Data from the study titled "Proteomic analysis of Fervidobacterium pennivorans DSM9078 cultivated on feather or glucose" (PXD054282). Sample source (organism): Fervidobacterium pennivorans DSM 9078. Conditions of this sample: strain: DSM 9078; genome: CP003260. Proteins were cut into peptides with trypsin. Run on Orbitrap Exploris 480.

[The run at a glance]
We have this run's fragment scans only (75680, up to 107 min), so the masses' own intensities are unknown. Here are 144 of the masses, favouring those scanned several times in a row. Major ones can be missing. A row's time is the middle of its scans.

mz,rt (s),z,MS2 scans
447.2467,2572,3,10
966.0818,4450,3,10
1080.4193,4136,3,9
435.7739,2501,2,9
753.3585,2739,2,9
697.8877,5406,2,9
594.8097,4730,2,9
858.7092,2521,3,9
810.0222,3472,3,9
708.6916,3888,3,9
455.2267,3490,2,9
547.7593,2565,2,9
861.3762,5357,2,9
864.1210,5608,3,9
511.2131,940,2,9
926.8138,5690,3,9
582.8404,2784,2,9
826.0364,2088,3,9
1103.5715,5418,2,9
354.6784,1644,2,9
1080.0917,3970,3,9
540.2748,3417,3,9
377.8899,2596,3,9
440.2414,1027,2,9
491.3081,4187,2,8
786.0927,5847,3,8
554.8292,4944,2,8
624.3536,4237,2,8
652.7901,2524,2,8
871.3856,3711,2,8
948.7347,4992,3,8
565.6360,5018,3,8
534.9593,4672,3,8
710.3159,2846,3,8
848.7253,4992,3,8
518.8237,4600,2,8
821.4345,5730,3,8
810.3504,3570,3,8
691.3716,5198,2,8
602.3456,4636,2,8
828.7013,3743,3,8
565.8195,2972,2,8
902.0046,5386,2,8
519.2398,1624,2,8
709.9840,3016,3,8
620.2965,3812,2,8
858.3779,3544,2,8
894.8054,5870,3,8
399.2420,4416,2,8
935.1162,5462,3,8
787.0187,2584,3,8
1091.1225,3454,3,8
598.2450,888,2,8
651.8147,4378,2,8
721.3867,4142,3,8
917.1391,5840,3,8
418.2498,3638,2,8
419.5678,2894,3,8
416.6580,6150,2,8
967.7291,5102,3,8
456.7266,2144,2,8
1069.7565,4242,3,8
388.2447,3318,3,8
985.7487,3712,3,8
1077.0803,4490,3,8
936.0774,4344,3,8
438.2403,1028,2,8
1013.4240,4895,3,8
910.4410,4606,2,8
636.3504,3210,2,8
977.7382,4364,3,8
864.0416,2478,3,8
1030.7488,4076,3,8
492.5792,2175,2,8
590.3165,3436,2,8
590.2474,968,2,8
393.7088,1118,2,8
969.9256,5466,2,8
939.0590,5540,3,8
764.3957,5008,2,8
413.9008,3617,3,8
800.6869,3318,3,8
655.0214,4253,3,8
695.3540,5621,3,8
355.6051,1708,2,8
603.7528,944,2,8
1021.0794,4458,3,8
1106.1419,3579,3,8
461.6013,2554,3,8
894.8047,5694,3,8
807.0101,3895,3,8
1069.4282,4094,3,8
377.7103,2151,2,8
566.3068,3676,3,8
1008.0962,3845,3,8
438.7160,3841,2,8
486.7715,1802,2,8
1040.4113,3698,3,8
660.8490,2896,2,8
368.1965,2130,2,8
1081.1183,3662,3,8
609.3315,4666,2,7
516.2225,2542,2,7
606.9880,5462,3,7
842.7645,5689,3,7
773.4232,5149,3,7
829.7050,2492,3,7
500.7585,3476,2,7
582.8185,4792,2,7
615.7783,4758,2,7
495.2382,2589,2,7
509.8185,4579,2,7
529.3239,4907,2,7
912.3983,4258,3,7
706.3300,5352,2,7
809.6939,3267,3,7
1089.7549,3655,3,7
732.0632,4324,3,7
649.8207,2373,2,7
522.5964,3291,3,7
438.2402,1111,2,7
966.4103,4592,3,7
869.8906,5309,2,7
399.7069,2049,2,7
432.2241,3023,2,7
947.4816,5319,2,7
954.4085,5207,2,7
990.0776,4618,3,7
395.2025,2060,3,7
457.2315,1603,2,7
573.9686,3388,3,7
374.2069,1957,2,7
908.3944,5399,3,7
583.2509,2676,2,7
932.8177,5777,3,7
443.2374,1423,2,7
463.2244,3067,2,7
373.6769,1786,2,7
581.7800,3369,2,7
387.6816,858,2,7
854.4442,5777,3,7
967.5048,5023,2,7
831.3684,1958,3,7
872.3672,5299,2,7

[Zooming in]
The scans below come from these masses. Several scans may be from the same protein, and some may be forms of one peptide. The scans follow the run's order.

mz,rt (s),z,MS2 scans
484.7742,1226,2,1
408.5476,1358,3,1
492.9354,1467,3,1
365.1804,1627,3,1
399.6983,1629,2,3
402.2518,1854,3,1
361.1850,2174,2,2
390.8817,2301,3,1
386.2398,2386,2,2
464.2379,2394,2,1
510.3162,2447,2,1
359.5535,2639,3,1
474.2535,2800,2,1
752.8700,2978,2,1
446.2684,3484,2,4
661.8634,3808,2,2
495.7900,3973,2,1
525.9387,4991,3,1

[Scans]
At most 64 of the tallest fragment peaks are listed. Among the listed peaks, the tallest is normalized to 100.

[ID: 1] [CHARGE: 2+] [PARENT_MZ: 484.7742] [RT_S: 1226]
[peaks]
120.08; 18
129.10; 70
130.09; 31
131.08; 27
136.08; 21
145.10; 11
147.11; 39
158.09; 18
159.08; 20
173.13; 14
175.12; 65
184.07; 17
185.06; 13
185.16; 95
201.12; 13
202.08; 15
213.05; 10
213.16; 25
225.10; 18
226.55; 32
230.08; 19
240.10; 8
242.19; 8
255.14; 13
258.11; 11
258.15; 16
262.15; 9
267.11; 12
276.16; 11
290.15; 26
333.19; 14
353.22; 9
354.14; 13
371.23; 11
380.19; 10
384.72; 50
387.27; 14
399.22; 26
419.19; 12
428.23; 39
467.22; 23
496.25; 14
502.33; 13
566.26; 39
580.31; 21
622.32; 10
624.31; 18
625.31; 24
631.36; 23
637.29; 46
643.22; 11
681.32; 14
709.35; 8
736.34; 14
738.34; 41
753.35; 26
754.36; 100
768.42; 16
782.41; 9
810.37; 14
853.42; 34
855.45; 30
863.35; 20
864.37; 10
Assigned peaks: 147.11 (y1), 276.16 (y2), 502.33 (y4), 631.36 (y5), 768.42 (y6), 384.72 (y6^2), 855.45 (y7), 428.23 (y7^2), 201.12 (b2), 467.22 (b4), 580.31 (b5), 129.10 (y1-H2O), 130.09 (y1-NH3), 258.15 (y2-H2O), 371.23 (y3-H2O), 173.13 (a2), 354.14 (SHE internal), 380.19 (HEI internal)
Rank 1: ISHEILEK
Reliability: confident
Alternative assignments: nothing close
Another precursor seems to contribute: IVEQYASR, charge 2, m/z 483.26; its peaks: 175.12 (y1), 213.16 (b2), 262.15 (y2), 333.19 (y3), 496.25 (y4), 624.31 (y5), 753.35 (y6)

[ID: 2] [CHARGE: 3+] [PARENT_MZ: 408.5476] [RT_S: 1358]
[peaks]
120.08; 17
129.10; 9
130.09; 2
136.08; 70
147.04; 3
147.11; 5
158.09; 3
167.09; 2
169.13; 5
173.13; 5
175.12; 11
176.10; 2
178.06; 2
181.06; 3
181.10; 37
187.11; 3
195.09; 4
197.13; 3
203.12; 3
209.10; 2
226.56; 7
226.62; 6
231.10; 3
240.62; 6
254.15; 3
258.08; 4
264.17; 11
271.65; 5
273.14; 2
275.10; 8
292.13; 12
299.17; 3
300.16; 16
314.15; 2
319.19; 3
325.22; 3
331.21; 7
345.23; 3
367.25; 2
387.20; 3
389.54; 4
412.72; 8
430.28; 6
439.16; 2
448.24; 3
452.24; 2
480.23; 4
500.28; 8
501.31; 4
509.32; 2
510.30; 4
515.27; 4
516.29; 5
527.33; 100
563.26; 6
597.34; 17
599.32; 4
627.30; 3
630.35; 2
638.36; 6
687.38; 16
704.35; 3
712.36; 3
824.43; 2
Assigned peaks: 231.10 (y2), 387.20 (y3), 500.28 (y4), 597.34 (y5), 299.17 (y5^2), 515.27 (y8^2), 389.54 (y9^3), 195.09 (b2), 176.10 (b3^2), 480.23 (b4), 240.62 (b4^2), 627.30 (b5), 314.15 (b5^2), 167.09 (a2), 452.24 (a4), 120.08 (imm. F)
Rank 1: GHREFPIRPD
Reliability: fairly confident
Alternative assignments: nothing close

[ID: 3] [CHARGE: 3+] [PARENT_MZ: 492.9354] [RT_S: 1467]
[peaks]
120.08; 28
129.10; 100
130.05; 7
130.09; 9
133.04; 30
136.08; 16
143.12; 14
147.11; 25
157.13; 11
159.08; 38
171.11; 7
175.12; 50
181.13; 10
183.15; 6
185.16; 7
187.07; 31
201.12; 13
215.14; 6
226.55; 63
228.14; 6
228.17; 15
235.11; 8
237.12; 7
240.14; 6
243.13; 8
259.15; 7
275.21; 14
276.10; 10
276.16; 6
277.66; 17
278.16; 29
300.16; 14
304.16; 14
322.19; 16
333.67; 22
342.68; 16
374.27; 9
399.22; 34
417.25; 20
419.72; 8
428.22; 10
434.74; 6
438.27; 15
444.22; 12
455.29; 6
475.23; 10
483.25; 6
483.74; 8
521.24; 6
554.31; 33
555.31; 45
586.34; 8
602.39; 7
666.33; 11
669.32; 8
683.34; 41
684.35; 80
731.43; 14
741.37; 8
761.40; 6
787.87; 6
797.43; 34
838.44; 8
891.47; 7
Assigned peaks: 147.11 (y1), 275.21 (y2), 374.27 (y3), 602.39 (y5), 731.43 (y6), 228.17 (b2), 455.29 (b4), 586.34 (b5), 129.10 (y1-H2O), 130.09 (y1-NH3), 438.27 (b4-NH3), 133.04 (imm. C(cam))
Rank 1: KVINMC[Carbamidomethyl]EEVVKK
Reliability: fairly confident
Alternative assignments: nothing close
Another precursor seems to contribute: DAIEHLER, charge 2, m/z 491.75; its peaks: 175.12 (y1), 187.07 (b2), 300.16 (b3), 304.16 (y2), 417.25 (y3), 554.31 (y4), 683.34 (y5)

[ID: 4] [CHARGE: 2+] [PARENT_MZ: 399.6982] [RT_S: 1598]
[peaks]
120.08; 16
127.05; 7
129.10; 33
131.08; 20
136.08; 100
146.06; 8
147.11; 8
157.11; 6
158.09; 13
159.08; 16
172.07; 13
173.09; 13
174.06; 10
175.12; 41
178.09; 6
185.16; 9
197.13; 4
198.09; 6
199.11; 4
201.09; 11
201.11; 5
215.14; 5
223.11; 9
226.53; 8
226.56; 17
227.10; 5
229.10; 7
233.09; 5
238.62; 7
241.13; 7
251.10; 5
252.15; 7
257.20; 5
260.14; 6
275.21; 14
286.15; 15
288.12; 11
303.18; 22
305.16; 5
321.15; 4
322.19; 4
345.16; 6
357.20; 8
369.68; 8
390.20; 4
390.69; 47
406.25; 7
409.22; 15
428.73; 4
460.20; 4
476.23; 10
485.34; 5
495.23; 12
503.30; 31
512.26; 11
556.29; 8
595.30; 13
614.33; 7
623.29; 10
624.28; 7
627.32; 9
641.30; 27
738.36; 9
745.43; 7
Assigned peaks: 175.12 (y1), 409.22 (y3), 556.29 (y4), 627.32 (y5), 172.07 (b2), 157.11 (y1-H2O), 158.09 (y1-NH3), 321.15 (y2-NH3), 390.69 (parent-H2O^2), 120.08 (imm. F), 136.08 (imm. Y)
Rank 1: GNAFAYR
Reliability: fairly confident
Alternative assignments: nothing close

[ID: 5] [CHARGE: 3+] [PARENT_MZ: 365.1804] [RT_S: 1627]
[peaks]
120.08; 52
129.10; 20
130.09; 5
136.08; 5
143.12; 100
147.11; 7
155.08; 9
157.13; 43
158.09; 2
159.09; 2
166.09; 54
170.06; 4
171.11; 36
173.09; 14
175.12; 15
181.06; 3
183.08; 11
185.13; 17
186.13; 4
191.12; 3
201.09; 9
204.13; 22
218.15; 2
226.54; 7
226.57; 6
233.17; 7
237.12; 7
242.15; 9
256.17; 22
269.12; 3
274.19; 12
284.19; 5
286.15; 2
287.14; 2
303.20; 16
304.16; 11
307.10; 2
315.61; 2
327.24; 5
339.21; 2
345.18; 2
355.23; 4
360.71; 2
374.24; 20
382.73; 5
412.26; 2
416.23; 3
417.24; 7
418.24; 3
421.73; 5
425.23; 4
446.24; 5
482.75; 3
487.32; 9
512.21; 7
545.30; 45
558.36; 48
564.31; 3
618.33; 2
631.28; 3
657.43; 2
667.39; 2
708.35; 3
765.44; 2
Assigned peaks: 175.12 (y1), 304.16 (y2), 417.24 (y3), 564.31 (y4), 360.71 (y5^2), 425.23 (y6^2), 482.75 (y7^2), 158.09 (y1-NH3), 286.15 (y2-H2O), 287.14 (y2-NH3), 416.23 (y6-H2O^2), 512.21 (b4-H2O), 120.08 (imm. F)
Rank 1: EDERFLER
Reliability: confident
Alternative assignments: nothing close

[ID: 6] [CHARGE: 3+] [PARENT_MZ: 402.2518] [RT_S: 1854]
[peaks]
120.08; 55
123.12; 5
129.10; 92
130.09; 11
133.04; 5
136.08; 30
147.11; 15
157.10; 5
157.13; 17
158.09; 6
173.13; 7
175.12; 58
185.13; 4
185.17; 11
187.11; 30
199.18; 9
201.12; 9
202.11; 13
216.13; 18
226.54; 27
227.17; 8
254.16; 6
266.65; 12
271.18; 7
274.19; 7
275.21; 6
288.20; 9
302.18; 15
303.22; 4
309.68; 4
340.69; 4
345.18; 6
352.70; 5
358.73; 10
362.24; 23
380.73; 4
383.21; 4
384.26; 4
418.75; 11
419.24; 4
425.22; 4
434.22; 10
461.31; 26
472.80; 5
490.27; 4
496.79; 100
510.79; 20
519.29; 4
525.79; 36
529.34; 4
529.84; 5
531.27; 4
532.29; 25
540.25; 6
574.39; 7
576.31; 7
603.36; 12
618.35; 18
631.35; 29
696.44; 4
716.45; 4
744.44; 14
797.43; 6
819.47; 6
Assigned peaks: 147.11 (y1), 275.21 (y2), 362.24 (y3), 461.31 (y4), 574.39 (y5), 472.80 (y8^2), 529.34 (y9^2), 532.29 (b4), 266.65 (b4^2), 631.35 (b5), 744.44 (b6), 129.10 (y1-H2O), 130.09 (y1-NH3), 603.36 (a5), 716.45 (a6), 120.08 (imm. F)
Rank 1: FLRDVLVSKK
Reliability: confident
Alternative assignments: nothing close

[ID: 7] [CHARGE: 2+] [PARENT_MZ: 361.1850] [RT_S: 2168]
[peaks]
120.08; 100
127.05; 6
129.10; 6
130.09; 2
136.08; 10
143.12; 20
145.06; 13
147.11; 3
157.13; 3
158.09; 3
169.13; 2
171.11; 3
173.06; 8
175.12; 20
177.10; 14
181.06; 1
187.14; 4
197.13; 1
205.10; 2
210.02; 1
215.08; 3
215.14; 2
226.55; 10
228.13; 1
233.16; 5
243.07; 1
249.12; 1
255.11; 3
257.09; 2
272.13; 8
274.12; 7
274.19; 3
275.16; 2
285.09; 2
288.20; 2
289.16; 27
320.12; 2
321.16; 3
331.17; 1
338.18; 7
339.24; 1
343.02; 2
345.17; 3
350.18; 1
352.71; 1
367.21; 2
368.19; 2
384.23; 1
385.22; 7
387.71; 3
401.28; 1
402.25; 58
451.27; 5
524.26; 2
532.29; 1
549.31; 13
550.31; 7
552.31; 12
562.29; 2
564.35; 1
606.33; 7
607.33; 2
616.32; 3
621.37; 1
Assigned peaks: 175.12 (y1), 274.19 (y2), 402.25 (y4), 549.31 (y5), 275.16 (y5^2), 606.33 (y6), 173.06 (b2), 320.12 (b3), 158.09 (y1-NH3), 384.23 (y4-H2O), 385.22 (y4-NH3), 532.29 (y5-NH3), 145.06 (a2), 177.10 (GF-CO internal), 205.10 (GF internal), 228.13 (AGV internal), 120.08 (imm. F)
Rank 1: DGFAGVR
Reliability: leaning
Alternative assignments: nothing close

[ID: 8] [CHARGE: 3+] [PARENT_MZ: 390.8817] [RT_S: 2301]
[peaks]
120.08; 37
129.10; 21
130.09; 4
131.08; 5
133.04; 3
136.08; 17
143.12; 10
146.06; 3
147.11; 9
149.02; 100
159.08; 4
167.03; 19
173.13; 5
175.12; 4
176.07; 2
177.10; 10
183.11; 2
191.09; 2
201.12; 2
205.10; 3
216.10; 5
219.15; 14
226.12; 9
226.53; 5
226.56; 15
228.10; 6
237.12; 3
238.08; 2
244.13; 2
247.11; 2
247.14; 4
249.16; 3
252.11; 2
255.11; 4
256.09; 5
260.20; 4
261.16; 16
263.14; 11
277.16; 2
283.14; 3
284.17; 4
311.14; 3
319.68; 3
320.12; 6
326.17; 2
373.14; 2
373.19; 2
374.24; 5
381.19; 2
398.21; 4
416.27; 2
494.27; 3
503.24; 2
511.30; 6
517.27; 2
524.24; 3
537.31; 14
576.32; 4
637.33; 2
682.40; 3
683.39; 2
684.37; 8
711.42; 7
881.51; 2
Assigned peaks: 147.11 (y1), 284.17 (y2), 398.21 (y3), 511.30 (y4), 711.42 (y6), 881.51 (y8), 129.10 (y1-H2O), 130.09 (y1-NH3), 381.19 (y3-NH3), 494.27 (y4-NH3), 191.09 (a2)
Rank 1: MSAGISIINHK
Reliability: fairly confident
Alternative assignments: nothing close

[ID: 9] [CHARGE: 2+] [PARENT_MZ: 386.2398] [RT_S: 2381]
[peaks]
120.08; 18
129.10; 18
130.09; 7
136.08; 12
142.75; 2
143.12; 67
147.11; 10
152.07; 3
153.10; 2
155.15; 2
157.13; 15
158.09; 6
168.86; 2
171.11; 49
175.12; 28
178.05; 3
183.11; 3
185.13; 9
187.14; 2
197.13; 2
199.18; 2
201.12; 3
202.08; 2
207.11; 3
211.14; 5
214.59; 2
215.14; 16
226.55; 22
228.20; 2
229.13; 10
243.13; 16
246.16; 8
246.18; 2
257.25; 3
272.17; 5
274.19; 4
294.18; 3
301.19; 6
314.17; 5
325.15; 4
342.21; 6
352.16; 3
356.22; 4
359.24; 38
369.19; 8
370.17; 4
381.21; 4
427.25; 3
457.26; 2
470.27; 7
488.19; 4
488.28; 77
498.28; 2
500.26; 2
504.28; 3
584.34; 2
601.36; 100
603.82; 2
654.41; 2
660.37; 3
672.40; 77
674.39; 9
Assigned peaks: 175.12 (y1), 246.16 (y2), 359.24 (y3), 488.28 (y4), 601.36 (y5), 301.19 (y5^2), 672.40 (y6), 171.11 (b2), 158.09 (y1-NH3), 229.13 (y2-NH3), 342.21 (y3-NH3), 470.27 (y4-H2O), 584.34 (y5-NH3), 153.10 (b2-H2O), 143.12 (a2), 157.13 (AI-CO internal), 185.13 (AI internal), 215.14 (IE-CO internal), 243.13 (IE internal), 314.17 (AIE internal), 356.22 (IEL internal), 427.25 (AIEL internal)
Rank 1: VAIELAR
Reliability: confident
Alternative assignments: nothing close

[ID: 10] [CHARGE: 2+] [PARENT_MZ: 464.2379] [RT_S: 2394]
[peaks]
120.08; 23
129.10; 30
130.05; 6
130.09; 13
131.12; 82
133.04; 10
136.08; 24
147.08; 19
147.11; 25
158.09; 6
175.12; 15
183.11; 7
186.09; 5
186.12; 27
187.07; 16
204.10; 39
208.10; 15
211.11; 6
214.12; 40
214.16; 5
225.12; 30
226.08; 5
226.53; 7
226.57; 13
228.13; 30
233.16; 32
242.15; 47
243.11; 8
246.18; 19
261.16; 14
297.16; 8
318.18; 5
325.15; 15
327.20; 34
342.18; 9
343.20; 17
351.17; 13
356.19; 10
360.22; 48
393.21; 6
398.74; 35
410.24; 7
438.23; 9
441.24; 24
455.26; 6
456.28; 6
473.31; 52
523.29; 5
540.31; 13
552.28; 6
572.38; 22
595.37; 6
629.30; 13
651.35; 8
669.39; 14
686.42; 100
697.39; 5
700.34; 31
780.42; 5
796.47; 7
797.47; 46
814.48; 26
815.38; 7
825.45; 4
Assigned peaks: 175.12 (y1), 629.30 (y5), 700.34 (y6), 228.13 (b2), 356.19 (b4), 158.09 (y1-NH3), 211.11 (b2-NH3), 120.08 (imm. F), 136.08 (imm. Y)
Rank 1: INAGSFYR
Reliability: fairly confident
Alternative assignments: nothing close
Another precursor seems to contribute: IQNVLNVK, charge 2, m/z 464.28; its peaks: 147.11 (y1), 242.15 (b2), 246.18 (y2), 360.22 (y3), 455.26 (b4), 473.31 (y4), 572.38 (y5), 686.42 (y6), 814.48 (y7)

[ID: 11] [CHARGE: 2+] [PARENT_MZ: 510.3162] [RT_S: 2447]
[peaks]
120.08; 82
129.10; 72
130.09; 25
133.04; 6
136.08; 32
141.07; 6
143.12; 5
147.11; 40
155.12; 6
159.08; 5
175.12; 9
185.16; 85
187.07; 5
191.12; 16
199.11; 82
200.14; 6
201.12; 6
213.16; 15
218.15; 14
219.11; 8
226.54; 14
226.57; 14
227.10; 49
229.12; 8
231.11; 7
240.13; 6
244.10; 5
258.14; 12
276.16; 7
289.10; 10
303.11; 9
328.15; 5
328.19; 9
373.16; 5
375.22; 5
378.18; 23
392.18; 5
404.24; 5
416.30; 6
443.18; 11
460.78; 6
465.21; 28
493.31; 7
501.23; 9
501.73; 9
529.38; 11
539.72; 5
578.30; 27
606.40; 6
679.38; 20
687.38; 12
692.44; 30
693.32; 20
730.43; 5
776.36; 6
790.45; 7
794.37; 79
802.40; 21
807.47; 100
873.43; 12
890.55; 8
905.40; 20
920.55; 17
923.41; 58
Assigned peaks: 147.11 (y1), 416.30 (y3), 529.38 (y4), 692.44 (y5), 807.47 (y6), 404.24 (y6^2), 920.55 (y7), 460.78 (y7^2), 213.16 (b2), 328.19 (b3), 129.10 (y1-H2O), 130.09 (y1-NH3), 790.45 (y6-NH3), 185.16 (a2), 392.18 (IDY internal), 136.08 (imm. Y)
Rank 1: VIDYILRK
Reliability: confident
Alternative assignments: nothing close
Another precursor seems to contribute: MGNLIAFKK, charge 2, m/z 511.30; its peaks: 303.11 (b3), 493.31 (y4), 606.40 (y5), 890.55 (y8)

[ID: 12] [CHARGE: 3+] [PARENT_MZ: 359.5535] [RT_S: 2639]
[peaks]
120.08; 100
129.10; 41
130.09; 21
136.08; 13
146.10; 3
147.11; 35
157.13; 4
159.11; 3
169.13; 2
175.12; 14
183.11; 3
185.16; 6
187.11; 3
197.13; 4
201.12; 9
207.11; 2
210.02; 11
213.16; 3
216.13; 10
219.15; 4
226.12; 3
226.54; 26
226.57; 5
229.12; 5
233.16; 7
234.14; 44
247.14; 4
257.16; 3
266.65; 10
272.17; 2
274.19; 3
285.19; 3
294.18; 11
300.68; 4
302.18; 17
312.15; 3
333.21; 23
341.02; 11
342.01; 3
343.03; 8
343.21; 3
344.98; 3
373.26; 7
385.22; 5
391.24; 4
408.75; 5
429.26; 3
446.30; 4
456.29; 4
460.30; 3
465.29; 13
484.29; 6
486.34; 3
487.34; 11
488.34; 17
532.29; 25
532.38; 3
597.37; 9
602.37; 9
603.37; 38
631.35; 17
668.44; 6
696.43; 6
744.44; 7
Relative to scan 6, this peptide measures about 128.09 Da lighter. Shared peaks include that scan's b4, b4^2, b5, b6 and y1. Moved by the same mass, divided by the ion's charge: scan 6's y3 to 234.14 (y2 here), y4 to 333.21 (y3 here), y5 to 446.30 (y4 here), y8^2 to 408.75 (y7^2 here), y9^2 to 465.29 (y8^2 here).
Assigned peaks: 147.11 (y1), 234.14 (y2), 333.21 (y3), 446.30 (y4), 408.75 (y7^2), 465.29 (y8^2), 532.29 (b4), 266.65 (b4^2), 631.35 (b5), 744.44 (b6), 129.10 (y1-H2O), 130.09 (y1-NH3), 216.13 (y2-H2O), 429.26 (y4-NH3), 456.29 (y8-H2O^2), 233.16 (a2), 159.11 (VS-CO internal), 185.16 (VL-CO internal), 187.11 (VS internal), 213.16 (VL internal), 385.22 (LRD internal), 484.29 (LRDV internal), 120.08 (imm. F)
Rank 1: FLRDVLVSK
Reliability: confident
Alternative assignments: nothing close

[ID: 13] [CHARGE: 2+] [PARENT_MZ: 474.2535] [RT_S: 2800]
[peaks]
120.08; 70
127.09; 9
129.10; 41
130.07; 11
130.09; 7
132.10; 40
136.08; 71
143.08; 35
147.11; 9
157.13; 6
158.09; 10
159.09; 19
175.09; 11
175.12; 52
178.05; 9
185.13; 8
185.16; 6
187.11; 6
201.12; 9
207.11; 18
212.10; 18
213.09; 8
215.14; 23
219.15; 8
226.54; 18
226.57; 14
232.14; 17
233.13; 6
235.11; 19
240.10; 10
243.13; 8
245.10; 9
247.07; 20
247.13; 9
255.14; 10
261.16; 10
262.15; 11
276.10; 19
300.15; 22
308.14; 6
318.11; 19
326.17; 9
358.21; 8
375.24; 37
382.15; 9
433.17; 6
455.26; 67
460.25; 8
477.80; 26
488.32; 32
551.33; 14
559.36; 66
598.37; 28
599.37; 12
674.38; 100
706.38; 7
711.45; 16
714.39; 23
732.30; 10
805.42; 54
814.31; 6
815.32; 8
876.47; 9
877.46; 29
Assigned peaks: 175.12 (y1), 262.15 (y2), 375.24 (y3), 488.32 (y4), 559.36 (y5), 674.38 (y6), 805.42 (y7), 143.08 (b2), 158.09 (y1-NH3), 358.21 (y3-NH3), 318.11 (AMD internal)
Rank 1: AAMDAIISR
Reliability: confident
Alternative assignments: nothing close

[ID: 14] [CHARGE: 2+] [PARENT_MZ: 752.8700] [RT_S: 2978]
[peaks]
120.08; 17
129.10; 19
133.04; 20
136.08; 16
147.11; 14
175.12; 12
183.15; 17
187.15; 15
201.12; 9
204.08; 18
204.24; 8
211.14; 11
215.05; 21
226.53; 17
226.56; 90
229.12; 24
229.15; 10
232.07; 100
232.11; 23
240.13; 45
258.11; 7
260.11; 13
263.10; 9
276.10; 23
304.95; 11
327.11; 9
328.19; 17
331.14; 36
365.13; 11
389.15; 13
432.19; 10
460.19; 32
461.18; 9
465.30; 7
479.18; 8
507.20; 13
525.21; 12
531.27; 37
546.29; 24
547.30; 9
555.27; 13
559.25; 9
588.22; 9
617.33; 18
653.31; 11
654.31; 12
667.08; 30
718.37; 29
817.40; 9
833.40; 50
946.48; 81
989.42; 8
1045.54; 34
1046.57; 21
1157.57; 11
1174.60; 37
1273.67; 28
Assigned peaks: 147.11 (y1), 546.29 (y5), 617.33 (y6), 718.37 (y7), 833.40 (y8), 946.48 (y9), 1045.54 (y10), 1174.60 (y11), 1273.67 (y12), 232.07 (b2), 331.14 (b3), 460.19 (b4), 559.25 (b5), 129.10 (y1-H2O), 229.15 (y2-NH3), 1157.57 (y11-NH3), 204.08 (a2), 432.19 (a4), 201.12 (VE-CO internal), 229.12 (VE internal), 232.11 (C[Carbamidomethyl]V-CO internal), 260.11 (C[Carbamidomethyl]V internal), 328.19 (VEV internal), 389.15 (C[Carbamidomethyl]VE internal), 133.04 (imm. C(cam))
Rank 1: AC[Carbamidomethyl]VEVLDTAGNEVK
Reliability: confident
Alternative assignments: nothing close

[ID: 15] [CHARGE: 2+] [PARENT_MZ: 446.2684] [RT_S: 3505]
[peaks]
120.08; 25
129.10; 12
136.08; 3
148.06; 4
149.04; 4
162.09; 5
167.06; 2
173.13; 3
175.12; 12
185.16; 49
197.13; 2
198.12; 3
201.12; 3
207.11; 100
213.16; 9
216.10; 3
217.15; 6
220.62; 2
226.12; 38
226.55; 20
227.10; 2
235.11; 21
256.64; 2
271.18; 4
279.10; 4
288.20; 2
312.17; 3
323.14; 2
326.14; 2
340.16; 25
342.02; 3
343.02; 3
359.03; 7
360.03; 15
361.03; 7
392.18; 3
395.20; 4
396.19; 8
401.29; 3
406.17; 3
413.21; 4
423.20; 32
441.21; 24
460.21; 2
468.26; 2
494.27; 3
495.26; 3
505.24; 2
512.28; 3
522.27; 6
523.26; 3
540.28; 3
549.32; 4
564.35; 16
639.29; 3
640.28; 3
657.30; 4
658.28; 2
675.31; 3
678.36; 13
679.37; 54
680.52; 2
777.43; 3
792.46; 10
Compared with scan 11, the neutral mass is about 128.10 Da lighter. Shared peaks include scan 11's b2. Moved by the same mass: scan 11's y3 to 288.20 (y2 here), y4 to 401.29 (y3 here), y5 to 564.35 (y4 here), y6 to 679.37 (y5 here), y7 to 792.46 (y6 here).
Assigned peaks: 175.12 (y1), 288.20 (y2), 401.29 (y3), 564.35 (y4), 679.37 (y5), 792.46 (y6), 213.16 (b2), 271.18 (y2-NH3), 185.16 (a2), 392.18 (IDY internal), 136.08 (imm. Y)
Rank 1: VIDYILR
Reliability: confident
Alternative assignments: nothing close

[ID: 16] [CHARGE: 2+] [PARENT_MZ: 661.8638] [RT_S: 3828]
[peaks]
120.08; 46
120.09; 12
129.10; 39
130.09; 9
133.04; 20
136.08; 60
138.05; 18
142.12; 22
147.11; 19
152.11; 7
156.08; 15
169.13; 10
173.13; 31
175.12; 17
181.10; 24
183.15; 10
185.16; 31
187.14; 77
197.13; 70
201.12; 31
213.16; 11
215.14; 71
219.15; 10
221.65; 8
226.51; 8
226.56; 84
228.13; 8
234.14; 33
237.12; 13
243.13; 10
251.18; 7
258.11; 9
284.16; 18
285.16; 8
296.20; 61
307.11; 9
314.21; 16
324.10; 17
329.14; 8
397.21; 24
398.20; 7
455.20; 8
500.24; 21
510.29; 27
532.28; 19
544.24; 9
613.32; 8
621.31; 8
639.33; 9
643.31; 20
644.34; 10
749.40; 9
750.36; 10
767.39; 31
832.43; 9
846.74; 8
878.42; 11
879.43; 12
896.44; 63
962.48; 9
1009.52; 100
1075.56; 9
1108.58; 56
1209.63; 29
Assigned peaks: 147.11 (y1), 234.14 (y2), 397.21 (y3), 510.29 (y4), 639.33 (y5), 767.39 (y6), 896.44 (y7), 1009.52 (y8), 1108.58 (y9), 1209.63 (y10), 215.14 (b2), 314.21 (b3), 129.10 (y1-H2O), 130.09 (y1-NH3), 750.36 (y6-NH3), 878.42 (y7-H2O), 197.13 (b2-H2O), 296.20 (b3-H2O), 187.14 (a2), 173.13 (TV-CO internal), 185.16 (VL-CO internal), 201.12 (TV internal), 213.16 (VL internal), 243.13 (LE internal), 258.11 (EQ internal), 500.24 (LEQE internal), 136.08 (imm. Y)
Rank 1: ITVLEQELYSK
Reliability: confident
Alternative assignments: nothing close

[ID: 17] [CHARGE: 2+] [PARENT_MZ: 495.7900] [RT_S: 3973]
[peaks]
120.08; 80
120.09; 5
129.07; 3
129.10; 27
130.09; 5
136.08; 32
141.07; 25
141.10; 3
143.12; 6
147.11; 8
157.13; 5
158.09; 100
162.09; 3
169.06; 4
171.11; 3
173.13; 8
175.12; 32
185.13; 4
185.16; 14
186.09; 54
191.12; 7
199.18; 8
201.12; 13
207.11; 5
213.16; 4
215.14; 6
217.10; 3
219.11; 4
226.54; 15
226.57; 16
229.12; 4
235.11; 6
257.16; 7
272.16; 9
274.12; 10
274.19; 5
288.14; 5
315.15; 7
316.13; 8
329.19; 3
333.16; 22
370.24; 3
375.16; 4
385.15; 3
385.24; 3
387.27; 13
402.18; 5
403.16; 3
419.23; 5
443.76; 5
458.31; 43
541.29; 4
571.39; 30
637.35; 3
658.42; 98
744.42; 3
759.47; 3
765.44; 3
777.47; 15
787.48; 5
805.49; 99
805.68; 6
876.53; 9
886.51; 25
Assigned peaks: 175.12 (y1), 274.19 (y2), 387.27 (y3), 458.31 (y4), 571.39 (y5), 658.42 (y6), 805.49 (y7), 876.53 (y8), 186.09 (b2), 333.16 (b3), 257.16 (y2-NH3), 370.24 (y3-NH3), 787.48 (y7-H2O), 169.06 (b2-NH3), 315.15 (b3-H2O), 316.13 (b3-NH3), 402.18 (b4-H2O), 403.16 (b4-NH3), 158.09 (a2), 157.13 (IA-CO internal), 173.13 (SI-CO internal), 185.13 (IA internal), 185.16 (IV-CO internal), 191.12 (AF-CO internal), 201.12 (SI internal), 213.16 (IV internal), 219.11 (AF internal), 272.16 (SIA internal), 385.24 (SIAI internal), 419.23 (AFSI internal), 120.08 (imm. F)
Rank 1: NAFSIAIVR
Reliability: confident
Alternative assignments: nothing close

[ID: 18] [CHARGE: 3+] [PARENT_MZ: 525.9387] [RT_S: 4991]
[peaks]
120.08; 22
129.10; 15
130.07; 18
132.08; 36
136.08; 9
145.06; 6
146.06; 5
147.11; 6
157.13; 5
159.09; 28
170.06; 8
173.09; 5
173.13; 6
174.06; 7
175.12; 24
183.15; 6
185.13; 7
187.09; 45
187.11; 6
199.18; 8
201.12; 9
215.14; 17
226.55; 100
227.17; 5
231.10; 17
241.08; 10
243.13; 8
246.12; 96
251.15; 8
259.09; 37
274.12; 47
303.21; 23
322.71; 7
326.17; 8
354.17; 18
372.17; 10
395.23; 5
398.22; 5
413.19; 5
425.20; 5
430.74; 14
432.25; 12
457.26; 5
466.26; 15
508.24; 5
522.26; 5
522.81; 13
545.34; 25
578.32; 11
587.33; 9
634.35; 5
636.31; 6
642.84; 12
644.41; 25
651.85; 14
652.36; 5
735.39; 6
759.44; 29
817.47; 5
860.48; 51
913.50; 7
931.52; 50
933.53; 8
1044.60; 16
Assigned peaks: 175.12 (y1), 303.21 (y2), 432.25 (y3), 545.34 (y4), 644.41 (y5), 322.71 (y5^2), 759.44 (y6), 860.48 (y7), 430.74 (y7^2), 931.52 (y8), 466.26 (y8^2), 1044.60 (y9), 522.81 (y9^2), 587.33 (y10^2), 651.85 (y11^2), 274.12 (b2), 913.50 (y8-H2O), 457.26 (y8-H2O^2), 578.32 (y10-H2O^2), 642.84 (y11-H2O^2), 246.12 (a2), 157.13 (LA-CO internal), 173.09 (AT internal), 185.13 (LA internal), 215.14 (EL-CO internal), 231.10 (EE-CO internal), 241.08 (EE-H2O internal), 243.13 (EL internal), 259.09 (EE internal), 354.17 (EEL-H2O internal), 372.17 (EEL internal), 159.09 (imm. W)
Rank 1: SWEELATDVLEKR
Reliability: confident
Alternative assignments: nothing close

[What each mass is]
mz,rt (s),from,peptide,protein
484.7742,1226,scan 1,ISHEILEK,pyrR
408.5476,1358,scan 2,GHREFPIRPD,pyrR
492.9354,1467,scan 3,KVINMC[Carbamidomethyl]EEVVKK,"CRISPR-associated protein, Cmr2 family (H9UDL1)"
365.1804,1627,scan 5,EDERFLER,"CRISPR-associated protein, Cmr2 family (H9UDL1)"
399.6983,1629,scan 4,GNAFAYR,"CRISPR-associated protein, Cmr2 family (H9UDL1)"
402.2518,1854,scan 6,FLRDVLVSKK,"CRISPR-associated protein, Cmr2 family (H9UDL1)"
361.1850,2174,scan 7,DGFAGVR (uncertain),-
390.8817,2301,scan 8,MSAGISIINHK,"CRISPR-associated protein, Cmr2 family (H9UDL1)"
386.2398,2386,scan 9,VAIELAR,"CRISPR-associated protein, Cmr2 family (H9UDL1)"
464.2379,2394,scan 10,INAGSFYR,"CRISPR-associated protein, Cmr2 family (H9UDL1)"
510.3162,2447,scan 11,VIDYILRK,"CRISPR-associated protein, Cmr2 family (H9UDL1)"
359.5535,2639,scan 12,FLRDVLVSK,"CRISPR-associated protein, Cmr2 family (H9UDL1)"
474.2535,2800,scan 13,AAMDAIISR,pyrR
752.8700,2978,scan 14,AC[Carbamidomethyl]VEVLDTAGNEVK,"CRISPR-associated protein, Cmr2 family (H9UDL1)"
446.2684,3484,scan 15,VIDYILR,"CRISPR-associated protein, Cmr2 family (H9UDL1)"
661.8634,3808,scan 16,ITVLEQELYSK,"CRISPR-associated protein, Cmr2 family (H9UDL1)"
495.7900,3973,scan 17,NAFSIAIVR,"CRISPR-associated protein, Cmr2 family (H9UDL1)"
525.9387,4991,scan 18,SWEELATDVLEKR,"CRISPR-associated protein, Cmr2 family (H9UDL1)"

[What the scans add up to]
- Scans 1, 2 and 13: 3 peptides of Bifunctional protein PyrR (pyrR, H9UDB8). These scans cover residues 17-24, 109-117 and 132-141 of its 178 residues.
- Scans 3, 4, 5, 6, 8, 9, 10, 11, 12, 14, 15, 16, 17 and 18: 14 peptides of CRISPR-associated protein, Cmr2 family (Ferpe_1536, H9UDL1). These scans cover residues 87-97, 235-241, 278-302, 378-385, 428-441, 454-463, 663-673, 678-684, 697-705 and 758-773 of its 830 residues.